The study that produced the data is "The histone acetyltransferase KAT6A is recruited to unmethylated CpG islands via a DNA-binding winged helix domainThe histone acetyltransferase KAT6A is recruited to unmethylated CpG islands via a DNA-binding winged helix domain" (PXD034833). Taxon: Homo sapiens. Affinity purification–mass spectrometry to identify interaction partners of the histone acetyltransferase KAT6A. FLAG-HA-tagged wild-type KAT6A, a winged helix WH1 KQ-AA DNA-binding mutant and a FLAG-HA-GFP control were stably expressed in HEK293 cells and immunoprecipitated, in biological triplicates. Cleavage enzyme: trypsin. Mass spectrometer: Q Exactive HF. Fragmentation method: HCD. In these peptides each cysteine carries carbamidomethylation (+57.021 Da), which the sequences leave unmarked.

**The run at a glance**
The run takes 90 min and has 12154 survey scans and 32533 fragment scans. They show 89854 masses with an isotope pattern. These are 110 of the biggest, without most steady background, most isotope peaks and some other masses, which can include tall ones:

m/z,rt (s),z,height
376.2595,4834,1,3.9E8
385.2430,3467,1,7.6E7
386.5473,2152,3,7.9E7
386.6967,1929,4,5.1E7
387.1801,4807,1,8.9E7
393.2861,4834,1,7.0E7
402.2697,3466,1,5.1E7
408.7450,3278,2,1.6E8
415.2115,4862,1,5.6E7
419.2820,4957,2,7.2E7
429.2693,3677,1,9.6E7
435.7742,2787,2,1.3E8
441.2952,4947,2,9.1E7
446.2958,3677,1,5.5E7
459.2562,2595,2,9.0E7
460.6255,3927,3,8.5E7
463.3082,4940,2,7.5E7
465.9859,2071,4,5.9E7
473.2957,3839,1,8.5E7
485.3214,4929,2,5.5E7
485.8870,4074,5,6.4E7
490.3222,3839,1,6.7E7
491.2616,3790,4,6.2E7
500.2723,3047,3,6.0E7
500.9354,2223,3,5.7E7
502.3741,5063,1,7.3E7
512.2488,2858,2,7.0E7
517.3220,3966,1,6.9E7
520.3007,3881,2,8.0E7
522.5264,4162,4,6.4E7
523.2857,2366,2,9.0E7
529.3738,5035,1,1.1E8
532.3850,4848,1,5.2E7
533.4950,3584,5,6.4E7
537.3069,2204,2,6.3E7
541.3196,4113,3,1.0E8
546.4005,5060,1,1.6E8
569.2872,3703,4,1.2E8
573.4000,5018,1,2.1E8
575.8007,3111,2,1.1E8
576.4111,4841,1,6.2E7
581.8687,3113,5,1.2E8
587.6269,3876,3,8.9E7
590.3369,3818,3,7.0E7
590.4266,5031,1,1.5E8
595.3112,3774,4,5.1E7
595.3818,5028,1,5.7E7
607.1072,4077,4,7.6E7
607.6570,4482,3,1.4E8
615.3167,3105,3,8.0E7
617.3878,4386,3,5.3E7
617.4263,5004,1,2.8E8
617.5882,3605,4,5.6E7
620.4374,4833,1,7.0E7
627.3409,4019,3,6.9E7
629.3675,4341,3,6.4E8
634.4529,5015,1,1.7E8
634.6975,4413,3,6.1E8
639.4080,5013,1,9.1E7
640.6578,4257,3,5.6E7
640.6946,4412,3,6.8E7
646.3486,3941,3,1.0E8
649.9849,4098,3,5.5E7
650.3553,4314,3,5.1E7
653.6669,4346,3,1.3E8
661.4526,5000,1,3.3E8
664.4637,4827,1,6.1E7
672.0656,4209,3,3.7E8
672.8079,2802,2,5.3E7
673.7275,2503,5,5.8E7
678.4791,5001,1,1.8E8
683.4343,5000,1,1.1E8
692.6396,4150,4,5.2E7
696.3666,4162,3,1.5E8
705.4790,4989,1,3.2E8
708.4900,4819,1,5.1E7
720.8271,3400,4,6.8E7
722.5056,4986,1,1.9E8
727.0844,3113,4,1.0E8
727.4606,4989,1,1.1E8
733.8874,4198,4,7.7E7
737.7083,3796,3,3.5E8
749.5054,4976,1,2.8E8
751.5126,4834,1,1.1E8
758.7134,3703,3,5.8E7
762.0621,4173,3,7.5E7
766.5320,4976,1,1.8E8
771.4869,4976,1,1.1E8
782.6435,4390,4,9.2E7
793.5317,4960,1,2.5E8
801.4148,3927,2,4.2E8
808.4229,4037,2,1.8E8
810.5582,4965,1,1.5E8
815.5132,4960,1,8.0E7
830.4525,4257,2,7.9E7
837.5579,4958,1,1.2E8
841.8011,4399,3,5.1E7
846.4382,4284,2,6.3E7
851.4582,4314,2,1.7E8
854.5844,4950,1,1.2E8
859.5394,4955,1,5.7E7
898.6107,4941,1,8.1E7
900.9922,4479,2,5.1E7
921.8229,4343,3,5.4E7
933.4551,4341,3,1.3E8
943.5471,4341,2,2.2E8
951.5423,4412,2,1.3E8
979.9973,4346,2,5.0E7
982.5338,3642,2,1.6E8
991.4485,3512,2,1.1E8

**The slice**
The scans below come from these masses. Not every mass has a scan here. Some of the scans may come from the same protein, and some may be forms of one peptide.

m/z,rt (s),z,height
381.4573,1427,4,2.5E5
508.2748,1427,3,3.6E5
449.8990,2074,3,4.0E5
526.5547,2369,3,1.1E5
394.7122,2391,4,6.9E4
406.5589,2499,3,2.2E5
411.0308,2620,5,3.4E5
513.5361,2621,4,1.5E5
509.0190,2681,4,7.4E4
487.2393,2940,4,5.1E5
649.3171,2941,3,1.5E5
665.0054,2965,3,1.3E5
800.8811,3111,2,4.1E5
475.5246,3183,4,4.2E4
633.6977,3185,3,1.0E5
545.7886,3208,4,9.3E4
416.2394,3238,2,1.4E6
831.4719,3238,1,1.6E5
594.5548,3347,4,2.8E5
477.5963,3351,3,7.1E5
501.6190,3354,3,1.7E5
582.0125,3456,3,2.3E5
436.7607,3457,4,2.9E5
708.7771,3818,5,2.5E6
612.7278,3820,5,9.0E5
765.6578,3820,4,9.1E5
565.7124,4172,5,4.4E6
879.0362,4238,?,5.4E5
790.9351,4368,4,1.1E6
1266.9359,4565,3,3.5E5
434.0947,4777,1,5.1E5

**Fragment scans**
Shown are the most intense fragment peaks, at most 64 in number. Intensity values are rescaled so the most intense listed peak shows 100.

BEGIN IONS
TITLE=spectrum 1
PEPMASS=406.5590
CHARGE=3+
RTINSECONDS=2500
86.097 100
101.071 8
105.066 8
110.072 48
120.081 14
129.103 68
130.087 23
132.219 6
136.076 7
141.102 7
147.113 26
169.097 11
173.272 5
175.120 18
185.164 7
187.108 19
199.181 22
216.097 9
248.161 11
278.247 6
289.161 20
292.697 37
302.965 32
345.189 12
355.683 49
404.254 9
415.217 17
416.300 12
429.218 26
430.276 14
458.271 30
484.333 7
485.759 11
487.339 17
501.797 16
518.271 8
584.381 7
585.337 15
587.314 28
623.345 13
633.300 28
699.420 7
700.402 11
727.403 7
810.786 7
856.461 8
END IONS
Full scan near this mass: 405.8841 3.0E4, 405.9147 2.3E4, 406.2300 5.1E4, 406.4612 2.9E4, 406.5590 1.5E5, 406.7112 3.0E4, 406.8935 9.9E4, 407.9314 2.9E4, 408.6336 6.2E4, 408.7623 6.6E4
Candidate: RTSIHDFLTK [0.99]
Peak assignments: imm. L/I = 86.10, imm. H = 110.07, imm. F = 120.08, y1-H2O = 129.10, y1-NH3 = 130.09, y1 = 147.11, y2 = 248.16, b5-H2O++ = 289.16, b3 = 345.19, b6++ = 355.68, b7++ = 429.22, a4 = 430.28, b4 = 458.27, b8++ = 485.76, y5 = 623.35, y7-NH3 = 856.46

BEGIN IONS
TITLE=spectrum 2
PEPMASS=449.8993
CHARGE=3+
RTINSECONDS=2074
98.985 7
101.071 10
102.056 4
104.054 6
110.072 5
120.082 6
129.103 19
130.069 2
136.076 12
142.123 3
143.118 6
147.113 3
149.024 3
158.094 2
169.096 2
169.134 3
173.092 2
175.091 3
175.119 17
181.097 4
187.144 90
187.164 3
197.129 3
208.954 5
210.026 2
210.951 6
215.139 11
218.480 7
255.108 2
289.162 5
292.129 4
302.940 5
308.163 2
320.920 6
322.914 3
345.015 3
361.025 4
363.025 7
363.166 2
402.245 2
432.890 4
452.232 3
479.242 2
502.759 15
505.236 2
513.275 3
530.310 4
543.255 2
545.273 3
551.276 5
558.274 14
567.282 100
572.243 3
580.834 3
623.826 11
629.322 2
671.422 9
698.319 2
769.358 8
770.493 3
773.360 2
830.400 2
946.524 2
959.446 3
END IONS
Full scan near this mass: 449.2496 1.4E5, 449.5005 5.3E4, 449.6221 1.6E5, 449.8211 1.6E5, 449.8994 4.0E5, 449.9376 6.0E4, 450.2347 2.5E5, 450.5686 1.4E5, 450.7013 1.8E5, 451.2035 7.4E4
Candidate: TIETLRENSER [0.99]
Peak assignments: imm. E = 102.06, y1-NH3 = 158.09, y1 = 175.12, a2 = 187.14, b2-H2O = 197.13, b2 = 215.14, y7++ = 452.23, y8++ = 502.76, y4 = 505.24, internal LREN = 513.28, y9-H2O++ = 558.27, y9++ = 567.28, y10++ = 623.83, y6-NH3 = 773.36

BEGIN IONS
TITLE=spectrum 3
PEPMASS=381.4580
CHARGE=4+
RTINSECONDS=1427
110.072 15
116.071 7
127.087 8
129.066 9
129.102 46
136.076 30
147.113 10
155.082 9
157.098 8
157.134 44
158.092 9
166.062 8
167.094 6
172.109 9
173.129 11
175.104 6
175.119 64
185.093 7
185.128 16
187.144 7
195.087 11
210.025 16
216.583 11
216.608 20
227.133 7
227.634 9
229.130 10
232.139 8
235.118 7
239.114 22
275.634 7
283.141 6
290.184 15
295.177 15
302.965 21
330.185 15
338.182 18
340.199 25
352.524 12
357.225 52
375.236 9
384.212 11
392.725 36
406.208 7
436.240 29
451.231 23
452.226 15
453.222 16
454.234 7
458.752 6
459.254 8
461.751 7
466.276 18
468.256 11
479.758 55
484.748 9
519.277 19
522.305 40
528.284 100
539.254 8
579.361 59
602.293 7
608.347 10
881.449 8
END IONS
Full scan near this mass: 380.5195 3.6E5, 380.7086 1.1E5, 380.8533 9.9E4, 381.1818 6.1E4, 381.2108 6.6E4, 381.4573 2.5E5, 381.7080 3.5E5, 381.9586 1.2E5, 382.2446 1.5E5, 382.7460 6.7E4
Candidate: KGPGQPSSPQRLDR [0.90]
Peak assignments: y1-NH3 = 158.09, y1 = 175.12, internal PGQ = 283.14, b4 = 340.20, y9+++ = 352.52, y6-NH3++ = 384.21, y6++ = 392.73, y7++ = 436.24, b5-NH3 = 451.23, b5 = 468.26, y8++ = 479.76, y9-H2O++ = 519.28, y9++ = 528.28

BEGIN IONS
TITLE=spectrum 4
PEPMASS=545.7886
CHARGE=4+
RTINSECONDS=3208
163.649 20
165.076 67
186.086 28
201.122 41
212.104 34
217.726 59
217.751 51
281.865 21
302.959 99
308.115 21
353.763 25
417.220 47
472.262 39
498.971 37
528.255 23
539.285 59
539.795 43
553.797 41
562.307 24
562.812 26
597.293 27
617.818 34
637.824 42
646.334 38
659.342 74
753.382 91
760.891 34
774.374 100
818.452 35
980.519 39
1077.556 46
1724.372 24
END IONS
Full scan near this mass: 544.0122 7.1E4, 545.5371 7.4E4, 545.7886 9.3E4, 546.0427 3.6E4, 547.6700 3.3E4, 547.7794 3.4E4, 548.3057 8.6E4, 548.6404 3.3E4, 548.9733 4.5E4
Candidate: KTERLEVSYQGLDIENQR selected as M+2 [0.90]
Peak assignments: y3 = 417.22, b8++ = 472.26, y4-H2O = 528.26, b9++ = 553.80, b10++ = 617.82, b11-NH3++ = 637.82, b11++ = 646.33, y5 = 659.34, y6 = 774.37

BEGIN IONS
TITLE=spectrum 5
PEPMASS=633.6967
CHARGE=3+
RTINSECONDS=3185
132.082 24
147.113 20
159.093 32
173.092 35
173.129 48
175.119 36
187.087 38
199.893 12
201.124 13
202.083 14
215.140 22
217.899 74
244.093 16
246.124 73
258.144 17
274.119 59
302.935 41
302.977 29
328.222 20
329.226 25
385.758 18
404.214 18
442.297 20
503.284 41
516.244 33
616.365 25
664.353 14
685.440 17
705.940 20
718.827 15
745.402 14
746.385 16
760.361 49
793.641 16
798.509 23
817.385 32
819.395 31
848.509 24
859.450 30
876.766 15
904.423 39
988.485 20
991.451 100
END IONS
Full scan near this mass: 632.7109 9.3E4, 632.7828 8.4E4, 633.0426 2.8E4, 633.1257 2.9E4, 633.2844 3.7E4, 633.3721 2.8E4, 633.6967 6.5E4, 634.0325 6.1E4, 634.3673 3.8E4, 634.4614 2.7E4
Candidate: LSKKVEILENEIVQEK [0.99]
Peak assignments: y1 = 147.11, a2 = 173.13, b2 = 201.12, y2-H2O = 258.14, y3 = 404.21, y4 = 503.28, y5 = 616.37, y6 = 745.40, b7 = 798.51, y7 = 859.45, y8 = 988.49
Probably mixed in: SWSSGPFPEDR, charge 2, m/z 632.78; its peaks: y1 = 175.12, b2 = 274.12, y4 = 516.24, y6 = 760.36, y7 = 817.39, y9 = 991.45

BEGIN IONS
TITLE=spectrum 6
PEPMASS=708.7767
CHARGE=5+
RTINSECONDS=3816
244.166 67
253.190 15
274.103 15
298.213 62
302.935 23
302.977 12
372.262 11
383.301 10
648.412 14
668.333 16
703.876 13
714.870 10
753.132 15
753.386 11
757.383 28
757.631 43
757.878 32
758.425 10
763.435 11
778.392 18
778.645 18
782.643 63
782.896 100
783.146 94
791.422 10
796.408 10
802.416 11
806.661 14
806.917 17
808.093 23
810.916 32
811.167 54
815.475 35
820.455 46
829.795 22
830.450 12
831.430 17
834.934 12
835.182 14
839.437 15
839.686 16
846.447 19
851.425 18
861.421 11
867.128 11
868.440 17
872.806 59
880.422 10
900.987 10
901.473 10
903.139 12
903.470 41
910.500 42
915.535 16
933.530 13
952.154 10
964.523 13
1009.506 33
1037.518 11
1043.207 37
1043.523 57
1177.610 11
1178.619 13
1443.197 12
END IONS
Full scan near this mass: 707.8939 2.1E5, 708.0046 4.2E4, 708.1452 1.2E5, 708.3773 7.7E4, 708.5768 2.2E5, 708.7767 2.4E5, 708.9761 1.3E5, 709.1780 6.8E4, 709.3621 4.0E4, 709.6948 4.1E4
Candidate: ALLLTGDFSQAGNKGHHVWVTKDELGDYLKPK selected as M+2 [0.95]
Peak assignments: y2 = 244.17, internal TGD = 274.10, b3 = 298.21, y3 = 372.26, y5 = 648.41, y12++ = 703.88, y6 = 763.44, y7 = 820.46, y22+++ = 831.43, y14++ = 846.45, y24+++ = 903.14, y24+++ iso1 = 903.47, y8-H2O = 915.54, y8 = 933.53, y25+++ = 952.15, y16++ = 964.52, y27+++ = 1009.51, y28+++ = 1043.21, y10 = 1177.61, y10 iso1 = 1178.62

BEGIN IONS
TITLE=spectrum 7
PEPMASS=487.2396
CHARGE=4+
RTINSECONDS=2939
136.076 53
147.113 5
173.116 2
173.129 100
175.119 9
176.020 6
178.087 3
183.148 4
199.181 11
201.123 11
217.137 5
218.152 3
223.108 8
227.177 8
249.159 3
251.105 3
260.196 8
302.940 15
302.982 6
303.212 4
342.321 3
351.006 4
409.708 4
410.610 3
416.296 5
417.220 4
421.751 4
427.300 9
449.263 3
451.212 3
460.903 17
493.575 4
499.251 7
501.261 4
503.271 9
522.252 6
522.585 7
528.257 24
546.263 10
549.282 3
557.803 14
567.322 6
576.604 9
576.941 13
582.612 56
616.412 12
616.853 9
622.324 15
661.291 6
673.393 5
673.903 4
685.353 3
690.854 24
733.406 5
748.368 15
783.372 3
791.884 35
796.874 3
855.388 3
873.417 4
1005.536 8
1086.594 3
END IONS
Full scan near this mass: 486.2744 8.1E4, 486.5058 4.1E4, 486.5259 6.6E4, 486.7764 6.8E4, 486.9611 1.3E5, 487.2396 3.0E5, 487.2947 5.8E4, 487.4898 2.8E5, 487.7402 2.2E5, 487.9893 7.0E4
Candidate: SLYSDHELRALDENQR [0.99]
Peak assignments: imm. Y = 136.08, a2 = 173.13, y1 = 175.12, b2 = 201.12, internal YS-CO = 223.11, internal YS = 251.11, y3 = 417.22, y11+++ = 460.90, y12+++ = 499.25, y8++ = 501.26, y13+++ = 528.26, y4 = 546.26, y9++ = 557.80, y14+++ = 582.61, y10++ = 622.32, y5 = 661.29, y11++ = 690.85, y12++ = 748.37, y13-NH3++ = 783.37, y13++ = 791.88, y14++ = 873.42

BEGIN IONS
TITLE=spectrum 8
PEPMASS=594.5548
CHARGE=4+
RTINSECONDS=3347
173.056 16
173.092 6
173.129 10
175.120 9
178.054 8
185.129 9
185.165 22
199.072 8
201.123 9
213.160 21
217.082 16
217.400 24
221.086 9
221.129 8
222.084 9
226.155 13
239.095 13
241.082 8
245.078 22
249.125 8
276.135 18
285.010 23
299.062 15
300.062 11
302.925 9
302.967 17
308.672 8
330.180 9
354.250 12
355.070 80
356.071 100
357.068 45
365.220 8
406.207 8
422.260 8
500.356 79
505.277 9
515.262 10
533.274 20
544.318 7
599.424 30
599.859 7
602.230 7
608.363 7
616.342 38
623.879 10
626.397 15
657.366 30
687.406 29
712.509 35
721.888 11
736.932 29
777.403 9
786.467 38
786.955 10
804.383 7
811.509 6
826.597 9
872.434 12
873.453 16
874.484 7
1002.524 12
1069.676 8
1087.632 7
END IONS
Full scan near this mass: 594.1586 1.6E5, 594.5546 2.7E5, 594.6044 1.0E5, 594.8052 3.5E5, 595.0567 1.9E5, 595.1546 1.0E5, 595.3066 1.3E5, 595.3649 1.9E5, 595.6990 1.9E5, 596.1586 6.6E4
Candidate: VTFQGVGDEEDEDEIIVPKKK [0.99]
Peak assignments: a2 = 173.13, b2 = 201.12, b3-H2O = 330.18, internal PKK = 354.25, y4 = 500.36, a5 = 505.28, b5-H2O = 515.26, b5 = 533.27, y5 = 599.42, y10++ = 599.86, y11++ = 657.37, y6 = 712.51, y12++ = 721.89, y13-H2O++ = 777.40, b8 = 804.38, y15++ = 872.43, y9 = 1069.68

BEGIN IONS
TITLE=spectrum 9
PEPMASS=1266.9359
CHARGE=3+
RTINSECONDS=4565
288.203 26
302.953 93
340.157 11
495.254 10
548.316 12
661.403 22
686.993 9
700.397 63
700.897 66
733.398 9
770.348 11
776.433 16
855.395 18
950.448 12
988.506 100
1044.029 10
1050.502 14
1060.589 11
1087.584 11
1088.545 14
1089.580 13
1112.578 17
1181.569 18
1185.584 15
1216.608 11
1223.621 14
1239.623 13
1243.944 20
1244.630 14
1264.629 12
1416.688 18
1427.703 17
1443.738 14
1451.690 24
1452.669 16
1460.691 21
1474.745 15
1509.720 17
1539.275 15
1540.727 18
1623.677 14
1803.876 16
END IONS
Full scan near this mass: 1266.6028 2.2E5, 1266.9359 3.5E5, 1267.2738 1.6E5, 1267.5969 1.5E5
Candidate: SMSMNDLVQSMVLAGQWTGSTENLEVPDDISTGKR selected as M+2 [0.45] / SMSMNDLVQSMVLAGQ(deam)WTGSTENLEVPDDISTGKR selected as M+1 [0.10]
Peak assignments for the leading candidate: y5 = 548.32, y6 = 661.40, y7 = 776.43, y9 = 988.51, y10 = 1087.58, y11 = 1216.61, y13 = 1443.74, y27-NH3++ = 1451.69, y28++ = 1509.72

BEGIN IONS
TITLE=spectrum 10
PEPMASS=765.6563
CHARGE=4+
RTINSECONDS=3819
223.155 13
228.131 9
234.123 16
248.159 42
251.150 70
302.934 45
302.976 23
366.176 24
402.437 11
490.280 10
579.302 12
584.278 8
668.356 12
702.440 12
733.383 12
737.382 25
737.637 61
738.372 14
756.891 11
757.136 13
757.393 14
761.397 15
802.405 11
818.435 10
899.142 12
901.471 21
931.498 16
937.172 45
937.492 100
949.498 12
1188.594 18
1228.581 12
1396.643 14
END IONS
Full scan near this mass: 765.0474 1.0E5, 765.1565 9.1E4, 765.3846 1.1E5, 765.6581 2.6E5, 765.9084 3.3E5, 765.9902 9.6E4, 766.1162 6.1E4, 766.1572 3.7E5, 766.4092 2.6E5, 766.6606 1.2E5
Candidate: LHDIEFYKARVEELKEDNQVLLETK [0.90]
Peak assignments: a2 = 223.16, y2 = 248.16, b2 = 251.15, b3 = 366.18, y4 = 490.28, y6 = 702.44, y24++++ = 737.38, y24++++ iso1 = 737.64, precursor-NH3++++ = 761.40, y23+++ = 937.17, y10 = 1188.59

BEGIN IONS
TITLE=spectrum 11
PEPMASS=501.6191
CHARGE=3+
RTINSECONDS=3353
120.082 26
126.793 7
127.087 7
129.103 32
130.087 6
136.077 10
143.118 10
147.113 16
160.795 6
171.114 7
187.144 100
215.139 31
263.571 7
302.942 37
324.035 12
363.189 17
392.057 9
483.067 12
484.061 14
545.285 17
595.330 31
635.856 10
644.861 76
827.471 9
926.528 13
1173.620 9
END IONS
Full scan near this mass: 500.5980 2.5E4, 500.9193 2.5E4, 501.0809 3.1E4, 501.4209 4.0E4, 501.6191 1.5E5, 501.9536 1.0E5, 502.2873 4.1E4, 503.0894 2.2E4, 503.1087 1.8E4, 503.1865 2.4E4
Candidate: TLVTLREDLVSEK [0.90]
Peak assignments: y1-H2O = 129.10, y1-NH3 = 130.09, y1 = 147.11, a2 = 187.14, b2 = 215.14, y3 = 363.19, y10++ = 595.33, y11-H2O++ = 635.86, y11++ = 644.86

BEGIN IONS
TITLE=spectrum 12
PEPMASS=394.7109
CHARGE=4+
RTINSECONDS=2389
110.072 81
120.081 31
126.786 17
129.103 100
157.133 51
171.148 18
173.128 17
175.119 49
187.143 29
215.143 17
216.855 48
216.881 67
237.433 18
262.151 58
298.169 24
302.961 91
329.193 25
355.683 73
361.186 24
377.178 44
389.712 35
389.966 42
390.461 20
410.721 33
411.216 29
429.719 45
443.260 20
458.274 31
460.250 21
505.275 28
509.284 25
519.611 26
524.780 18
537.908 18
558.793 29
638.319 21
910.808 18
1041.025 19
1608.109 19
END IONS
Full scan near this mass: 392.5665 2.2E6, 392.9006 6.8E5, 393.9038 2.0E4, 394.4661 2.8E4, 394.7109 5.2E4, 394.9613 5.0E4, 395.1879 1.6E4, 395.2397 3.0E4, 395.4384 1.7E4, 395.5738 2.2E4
Compared with scan 1, this peptide measures about 358.16 Da heavier. Shared peaks include scan 1's b4 and b6++. Shifted by that mass: scan 1's y1 to 505.28 (y4 here).
Candidate: RTSIHDFLTKDSR [0.99]
Peak assignments: imm. H = 110.07, imm. F = 120.08, y1 = 175.12, y2 = 262.15, b5++ = 298.17, b6++ = 355.68, y3 = 377.18, precursor-NH3++++ = 390.46, y10+++ = 411.22, b4 = 458.27, y4 = 505.28

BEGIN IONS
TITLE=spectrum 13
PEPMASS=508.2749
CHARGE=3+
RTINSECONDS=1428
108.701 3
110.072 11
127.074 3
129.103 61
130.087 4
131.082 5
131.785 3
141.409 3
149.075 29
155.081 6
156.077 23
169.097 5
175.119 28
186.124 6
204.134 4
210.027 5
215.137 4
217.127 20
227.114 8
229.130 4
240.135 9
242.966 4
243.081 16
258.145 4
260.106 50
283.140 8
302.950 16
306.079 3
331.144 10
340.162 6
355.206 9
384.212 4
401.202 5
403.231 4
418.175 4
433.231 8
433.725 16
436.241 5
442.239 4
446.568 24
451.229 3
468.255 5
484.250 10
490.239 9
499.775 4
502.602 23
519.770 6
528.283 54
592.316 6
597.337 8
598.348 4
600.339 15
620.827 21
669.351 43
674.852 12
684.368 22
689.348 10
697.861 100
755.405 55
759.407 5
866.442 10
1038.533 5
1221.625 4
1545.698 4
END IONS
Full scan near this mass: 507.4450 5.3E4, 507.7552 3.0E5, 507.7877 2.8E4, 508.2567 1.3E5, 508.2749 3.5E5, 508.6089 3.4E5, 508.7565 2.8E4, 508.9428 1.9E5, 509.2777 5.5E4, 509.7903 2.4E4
The same neutral mass as scan 3, at another charge and at about the same time. Recurring here: that scan's b5, y1, y7++ and y9++.
Candidate: KGPGQPSSPQRLDR [0.99]
Peak assignments: b2-NH3 = 169.10, y1 = 175.12, b2 = 186.12, internal PGQ = 283.14, internal GPGQ = 340.16, y6-NH3++ = 384.21, y3 = 403.23, y7++ = 436.24, y12+++ = 446.57, b5-NH3 = 451.23, b5 = 468.26, precursor-NH3+++ = 502.60, y9-NH3++ = 519.77, y9++ = 528.28, y10++ = 592.32, y11++ = 620.83, y12++ = 669.35, b13++ = 674.85, y13-NH3++ = 689.35, y13++ = 697.86, y9-NH3 = 1038.53

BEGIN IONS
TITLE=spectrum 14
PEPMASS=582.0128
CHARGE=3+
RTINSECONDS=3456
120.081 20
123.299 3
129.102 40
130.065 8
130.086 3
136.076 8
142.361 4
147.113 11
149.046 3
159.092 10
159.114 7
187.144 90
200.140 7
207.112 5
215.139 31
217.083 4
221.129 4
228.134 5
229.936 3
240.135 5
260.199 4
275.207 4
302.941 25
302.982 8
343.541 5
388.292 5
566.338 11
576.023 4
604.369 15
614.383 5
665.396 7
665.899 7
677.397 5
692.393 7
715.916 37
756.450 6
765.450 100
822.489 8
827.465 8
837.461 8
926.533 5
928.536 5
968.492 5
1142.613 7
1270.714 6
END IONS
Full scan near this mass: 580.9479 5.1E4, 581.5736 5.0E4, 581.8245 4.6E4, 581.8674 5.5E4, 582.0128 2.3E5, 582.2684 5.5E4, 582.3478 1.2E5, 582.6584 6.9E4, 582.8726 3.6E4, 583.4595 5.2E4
Compared with scan 11, this peptide measures about 241.18 Da heavier. The peaks in common include that scan's b2 and y1. Moved by the same mass, divided by the ion's charge: that scan's y3 to 604.37 (y5 here), y10++ to 715.92 (y12++ here), y11++ to 765.45 (y13++ here).
Candidate: TLVTLREDLVSEKLK [0.99]
Peak assignments: y1-H2O = 129.10, y1-NH3 = 130.09, y1 = 147.11, a2 = 187.14, b2 = 215.14, internal SE = 217.08, y2 = 260.20, y3 = 388.29, y5 = 604.37, y11++ = 665.40, y11++ iso1 = 665.90, y12++ = 715.92, y13-H2O++ = 756.45, y13++ = 765.45

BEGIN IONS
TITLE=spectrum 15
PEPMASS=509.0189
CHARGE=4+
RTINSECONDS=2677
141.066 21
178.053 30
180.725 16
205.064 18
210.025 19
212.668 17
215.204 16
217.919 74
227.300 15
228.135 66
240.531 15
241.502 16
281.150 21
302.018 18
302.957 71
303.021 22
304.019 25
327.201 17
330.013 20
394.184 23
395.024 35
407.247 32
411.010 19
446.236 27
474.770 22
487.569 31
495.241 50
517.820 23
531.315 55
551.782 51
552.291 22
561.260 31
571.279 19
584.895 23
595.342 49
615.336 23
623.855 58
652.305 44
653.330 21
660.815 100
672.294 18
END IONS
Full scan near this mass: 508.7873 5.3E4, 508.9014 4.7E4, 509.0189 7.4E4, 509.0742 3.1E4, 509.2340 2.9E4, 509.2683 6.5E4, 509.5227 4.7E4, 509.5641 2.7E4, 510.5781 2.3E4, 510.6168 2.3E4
Candidate: RAEGPPRLAIQGPEDSPSR [0.90]
Peak assignments: y7++ = 394.18, y4 = 446.24, b9++ = 474.77, b10++ = 531.32, y5 = 561.26, b11++ = 595.34, b12-NH3++ = 615.34, b12++ = 623.86, y6-H2O = 672.29

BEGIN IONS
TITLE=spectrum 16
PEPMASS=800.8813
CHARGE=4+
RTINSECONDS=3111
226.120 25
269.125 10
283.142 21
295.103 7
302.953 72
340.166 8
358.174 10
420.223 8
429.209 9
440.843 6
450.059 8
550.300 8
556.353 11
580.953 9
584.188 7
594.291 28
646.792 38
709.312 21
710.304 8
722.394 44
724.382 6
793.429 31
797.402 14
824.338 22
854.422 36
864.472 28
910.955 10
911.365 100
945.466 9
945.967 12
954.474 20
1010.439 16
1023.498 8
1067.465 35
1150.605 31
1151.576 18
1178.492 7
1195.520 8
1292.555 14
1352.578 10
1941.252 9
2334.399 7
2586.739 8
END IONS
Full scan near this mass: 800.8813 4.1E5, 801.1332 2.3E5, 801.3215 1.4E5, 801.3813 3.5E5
Candidate: SKQLVNNKDTTSFEDISPQGVSDDSSTGSR selected as M+1 [0.90]
Peak assignments: internal PQ = 226.12, internal PQG = 283.14, internal NKD = 358.17, y4 = 420.22, b5 = 556.35, y6 = 594.29, y13++ = 646.79, y7 = 709.31, y8 = 824.34, b15++ = 854.42, b16++ = 910.96, y9 = 911.37, b17-H2O++ = 945.47, b17-NH3++ = 945.97, b17++ = 954.47, y10 = 1010.44, y11 = 1067.47, y12-NH3 = 1178.49, y12 = 1195.52, y13 = 1292.56

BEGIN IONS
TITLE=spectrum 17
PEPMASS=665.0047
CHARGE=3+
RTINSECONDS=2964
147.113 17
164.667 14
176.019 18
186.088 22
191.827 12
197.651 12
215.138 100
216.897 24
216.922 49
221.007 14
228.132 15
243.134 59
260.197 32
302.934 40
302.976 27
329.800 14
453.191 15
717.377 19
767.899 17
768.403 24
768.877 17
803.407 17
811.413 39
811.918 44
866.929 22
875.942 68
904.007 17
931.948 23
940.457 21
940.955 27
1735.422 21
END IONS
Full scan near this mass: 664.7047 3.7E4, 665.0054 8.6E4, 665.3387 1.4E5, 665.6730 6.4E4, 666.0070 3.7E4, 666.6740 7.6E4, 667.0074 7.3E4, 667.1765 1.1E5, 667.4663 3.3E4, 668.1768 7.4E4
Candidate: LEESTNYNQQLRQELK [0.90]
Peak assignments: y1 = 147.11, a2 = 215.14, b2 = 243.13, y2 = 260.20, y11++ = 717.38, y12++ = 767.90, y12++ iso1 = 768.40, y13++ = 811.41, y13++ iso1 = 811.92, y14-H2O++ = 866.93, y14++ = 875.94, y15-NH3++ = 931.95, y15++ = 940.46, y15++ iso1 = 940.96

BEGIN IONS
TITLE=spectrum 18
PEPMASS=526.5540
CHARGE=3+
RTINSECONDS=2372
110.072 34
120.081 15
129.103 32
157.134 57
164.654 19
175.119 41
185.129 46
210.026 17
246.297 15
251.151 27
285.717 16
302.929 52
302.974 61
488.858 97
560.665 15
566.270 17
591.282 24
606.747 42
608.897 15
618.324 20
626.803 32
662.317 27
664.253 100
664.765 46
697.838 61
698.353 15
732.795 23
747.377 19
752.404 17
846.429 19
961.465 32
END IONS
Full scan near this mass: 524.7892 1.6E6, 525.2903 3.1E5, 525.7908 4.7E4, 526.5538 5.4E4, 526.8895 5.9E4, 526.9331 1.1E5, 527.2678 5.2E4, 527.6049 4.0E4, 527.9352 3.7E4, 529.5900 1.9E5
Candidate: LHDMEMERDMDR [0.90]
Peak assignments: imm. H = 110.07, y1 = 175.12, b2 = 251.15, y11+++ = 488.86, y9++ = 606.75, y10++ = 664.25, y11++ = 732.80

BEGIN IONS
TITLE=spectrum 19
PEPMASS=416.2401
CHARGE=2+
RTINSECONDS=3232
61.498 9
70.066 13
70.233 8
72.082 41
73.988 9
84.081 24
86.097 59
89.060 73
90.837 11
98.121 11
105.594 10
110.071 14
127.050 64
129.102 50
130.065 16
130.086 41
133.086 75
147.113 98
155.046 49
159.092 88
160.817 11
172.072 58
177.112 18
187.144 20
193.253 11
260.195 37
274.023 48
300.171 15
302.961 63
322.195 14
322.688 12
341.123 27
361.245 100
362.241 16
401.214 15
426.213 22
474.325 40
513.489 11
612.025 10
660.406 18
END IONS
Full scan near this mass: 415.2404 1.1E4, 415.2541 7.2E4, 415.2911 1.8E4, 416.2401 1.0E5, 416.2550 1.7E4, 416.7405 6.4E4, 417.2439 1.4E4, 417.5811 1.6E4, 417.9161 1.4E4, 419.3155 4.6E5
Candidate: GNWITLK [0.99]
Peak assignments: imm. K-NH3 = 84.08, imm. L/I = 86.10, y1-H2O = 129.10, y1-NH3 = 130.09, y1 = 147.11, b2-NH3 = 155.05, imm. W = 159.09, b2 = 172.07, y2 = 260.20, internal WI = 300.17, y5-NH3++ = 322.20, b3-NH3 = 341.12, y3 = 361.25, y4 = 474.33, y5 = 660.41

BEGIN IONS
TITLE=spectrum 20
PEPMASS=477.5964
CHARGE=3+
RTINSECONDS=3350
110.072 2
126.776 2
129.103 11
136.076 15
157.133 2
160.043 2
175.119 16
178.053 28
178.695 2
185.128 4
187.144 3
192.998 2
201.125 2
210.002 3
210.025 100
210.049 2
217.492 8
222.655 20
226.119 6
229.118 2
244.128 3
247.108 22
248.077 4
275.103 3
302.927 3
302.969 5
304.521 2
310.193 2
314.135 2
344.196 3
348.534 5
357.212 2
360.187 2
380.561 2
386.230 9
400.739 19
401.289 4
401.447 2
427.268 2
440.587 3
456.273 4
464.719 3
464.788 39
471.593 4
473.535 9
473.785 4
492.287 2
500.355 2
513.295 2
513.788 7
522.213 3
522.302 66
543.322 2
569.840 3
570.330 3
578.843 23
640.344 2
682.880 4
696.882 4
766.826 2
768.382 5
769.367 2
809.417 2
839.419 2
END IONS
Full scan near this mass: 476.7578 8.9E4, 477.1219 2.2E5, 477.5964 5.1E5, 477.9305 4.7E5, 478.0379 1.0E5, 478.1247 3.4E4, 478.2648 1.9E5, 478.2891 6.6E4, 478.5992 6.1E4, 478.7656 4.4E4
Candidate: (pyro)-QYIDKLNELRR [0.99]
Peak assignments: imm. Y = 136.08, y1 = 175.12, internal ID-CO = 201.13, y3++ = 222.66, internal ID = 229.12, internal DK = 244.13, a2 = 247.11, b2 = 275.10, y5++ = 344.20, y8+++ = 348.53, internal IDK = 357.21, a3 = 360.19, y9+++ = 386.23, y6++ = 400.74, y10+++ = 440.59, y7-NH3++ = 456.27, y7++ = 464.79, precursor-H2O+++ = 471.59, y8-H2O++ = 513.30, y8-NH3++ = 513.79, y8++ = 522.30, y9-H2O++ = 569.84, y9-NH3++ = 570.33, y9++ = 578.84

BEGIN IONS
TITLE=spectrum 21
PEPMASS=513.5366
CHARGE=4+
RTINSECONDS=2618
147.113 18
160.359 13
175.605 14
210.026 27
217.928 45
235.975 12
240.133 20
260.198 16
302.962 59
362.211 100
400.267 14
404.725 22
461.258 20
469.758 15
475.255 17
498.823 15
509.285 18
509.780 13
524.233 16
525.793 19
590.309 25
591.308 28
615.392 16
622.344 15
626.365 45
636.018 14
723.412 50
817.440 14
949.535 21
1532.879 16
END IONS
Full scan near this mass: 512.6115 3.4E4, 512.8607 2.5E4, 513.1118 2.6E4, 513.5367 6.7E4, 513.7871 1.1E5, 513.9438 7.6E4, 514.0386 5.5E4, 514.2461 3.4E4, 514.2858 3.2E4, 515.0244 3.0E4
Candidate: ARSDKLHELEKENLQLK [0.90]
Peak assignments: y1 = 147.11, y2 = 260.20, b7++ = 404.73, precursor-NH3++++ = 509.29, b9++ = 525.79, b10++ = 590.31, y5 = 615.39, y10++ = 622.34

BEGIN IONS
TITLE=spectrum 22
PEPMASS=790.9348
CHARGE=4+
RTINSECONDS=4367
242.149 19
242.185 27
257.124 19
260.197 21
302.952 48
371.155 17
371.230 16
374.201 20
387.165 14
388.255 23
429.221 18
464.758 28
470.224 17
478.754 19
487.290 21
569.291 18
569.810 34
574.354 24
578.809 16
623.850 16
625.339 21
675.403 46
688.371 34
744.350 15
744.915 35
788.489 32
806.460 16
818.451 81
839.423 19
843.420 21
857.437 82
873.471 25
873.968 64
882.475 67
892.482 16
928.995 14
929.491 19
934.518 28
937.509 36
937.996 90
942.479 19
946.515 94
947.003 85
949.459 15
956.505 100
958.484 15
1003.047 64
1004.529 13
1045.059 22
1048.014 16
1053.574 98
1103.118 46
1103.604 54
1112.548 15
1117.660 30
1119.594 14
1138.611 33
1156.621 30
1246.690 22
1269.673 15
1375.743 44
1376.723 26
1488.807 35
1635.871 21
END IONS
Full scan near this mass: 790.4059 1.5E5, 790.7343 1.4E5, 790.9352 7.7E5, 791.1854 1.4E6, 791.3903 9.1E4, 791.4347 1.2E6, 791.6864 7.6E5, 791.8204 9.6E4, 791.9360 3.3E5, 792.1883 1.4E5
Candidate: IKTGSPGSEVVTLQQFLEESNKLTSVQIK [0.99]
Peak assignments: internal LQ = 242.15, b2 = 242.19, internal QQ = 257.12, y2 = 260.20, internal PGSE = 371.16, y3-NH3 = 371.23, internal KTGS = 374.20, y3 = 388.26, b9++ = 429.22, internal PGSEV = 470.22, b10++ = 478.75, b5 = 487.29, internal PGSEVV = 569.29, b12-H2O++ = 569.81, y5 = 574.35, b12++ = 578.81, y11++ = 623.85, y6 = 675.40, y12++ = 688.37, y13++ = 744.92, y7 = 788.49, y14++ = 818.45, b9-H2O = 839.42, b9 = 857.44, y15-H2O++ = 873.47, y15-NH3++ = 873.97, y15++ = 882.48, y16-H2O++ = 937.51, y16-NH3++ = 938.00, y16++ = 946.52, b10 = 956.51, y17++ = 1003.05, y18-NH3++ = 1045.06, y18++ = 1053.57, y19++ = 1103.12, y10 = 1117.66, b12-H2O = 1138.61, b12 = 1156.62, y11 = 1246.69, y12 = 1375.74, y13 = 1488.81, y14 = 1635.87

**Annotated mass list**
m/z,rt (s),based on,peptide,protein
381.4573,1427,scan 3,KGPGQPSSPQRLDR,CD2BP2
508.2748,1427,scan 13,KGPGQPSSPQRLDR,CD2BP2
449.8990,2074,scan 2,TIETLRENSER,CCDC88A
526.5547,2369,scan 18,LHDMEMERDMDR,CCDC88A
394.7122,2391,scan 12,RTSIHDFLTKDSR,CCDC88A
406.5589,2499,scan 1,RTSIHDFLTK,CCDC88A
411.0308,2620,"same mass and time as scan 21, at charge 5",ARSDKLHELEKENLQLK,CCDC88A
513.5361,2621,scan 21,ARSDKLHELEKENLQLK,CCDC88A
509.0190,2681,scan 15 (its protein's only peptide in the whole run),RAEGPPRLAIQGPEDSPSR,MLF2 (rests on one peptide)
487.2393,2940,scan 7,SLYSDHELRALDENQR,MRPL46
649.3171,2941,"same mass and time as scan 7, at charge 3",SLYSDHELRALDENQR,MRPL46
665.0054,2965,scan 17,LEESTNYNQQLRQELK,CCDC88A
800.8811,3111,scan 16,SKQLVNNKDTTSFEDISPQGVSDDSSTGSR selected as M+1,CCDC88A
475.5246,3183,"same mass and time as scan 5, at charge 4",LSKKVEILENEIVQEK,CCDC88A
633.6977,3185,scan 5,LSKKVEILENEIVQEK,CCDC88A
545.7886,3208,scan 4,KTERLEVSYQGLDIENQR selected as M+2,CCDC88A
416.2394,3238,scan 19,GNWITLK,CCDC88A
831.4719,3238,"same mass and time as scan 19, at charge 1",GNWITLK,CCDC88A
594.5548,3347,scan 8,VTFQGVGDEEDEDEIIVPKKK,CD2BP2
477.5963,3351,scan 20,(pyro)-QYIDKLNELRR,CCDC88A
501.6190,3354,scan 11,TLVTLREDLVSEK,CCDC88A
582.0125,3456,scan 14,TLVTLREDLVSEKLK,CCDC88A
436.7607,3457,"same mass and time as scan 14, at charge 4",TLVTLREDLVSEKLK,CCDC88A
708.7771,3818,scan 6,ALLLTGDFSQAGNKGHHVWVTKDELGDYLKPK selected as M+2,MRPL46
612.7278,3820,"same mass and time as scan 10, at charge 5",LHDIEFYKARVEELKEDNQVLLETK,CCDC88A
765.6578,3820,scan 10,LHDIEFYKARVEELKEDNQVLLETK,CCDC88A
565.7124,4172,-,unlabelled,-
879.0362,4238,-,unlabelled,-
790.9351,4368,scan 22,IKTGSPGSEVVTLQQFLEESNKLTSVQIK,CCDC88A
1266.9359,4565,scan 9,SMSMNDLVQSMVLAGQWTGSTENLEVPDDISTGKR selected as M+2 (only a guess),"CCDC88A, if the peptide is right"
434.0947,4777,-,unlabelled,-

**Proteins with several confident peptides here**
- Scans 1, 2, 4, 5, 10, 11, 12, 14, 16, 17, 18, 19, 20, 21 and 22: 15 peptides of Girdin (CCDC88A, Q3V6T2). These scans cover residues 336-360, 372-388, 391-402, 503-518, 541-551, 750-767, 903-917, 983-998, 1358-1368, 1393-1399, 1550-1579, 1671-1699 and 1818-1830 of its 1871 residues. Scan 9 may belong here too.
- Scans 3, 8 and 13: 2 peptides of CD2 antigen cytoplasmic tail-binding protein 2 (CD2BP2, O95400). These scans cover residues 6-26 and 188-201 of its 341 residues.
- Scans 6 and 7: 2 peptides of Large ribosomal subunit protein mL46 (MRPL46, Q9H2W6). These scans cover residues 82-97 and 236-267 of its 279 residues.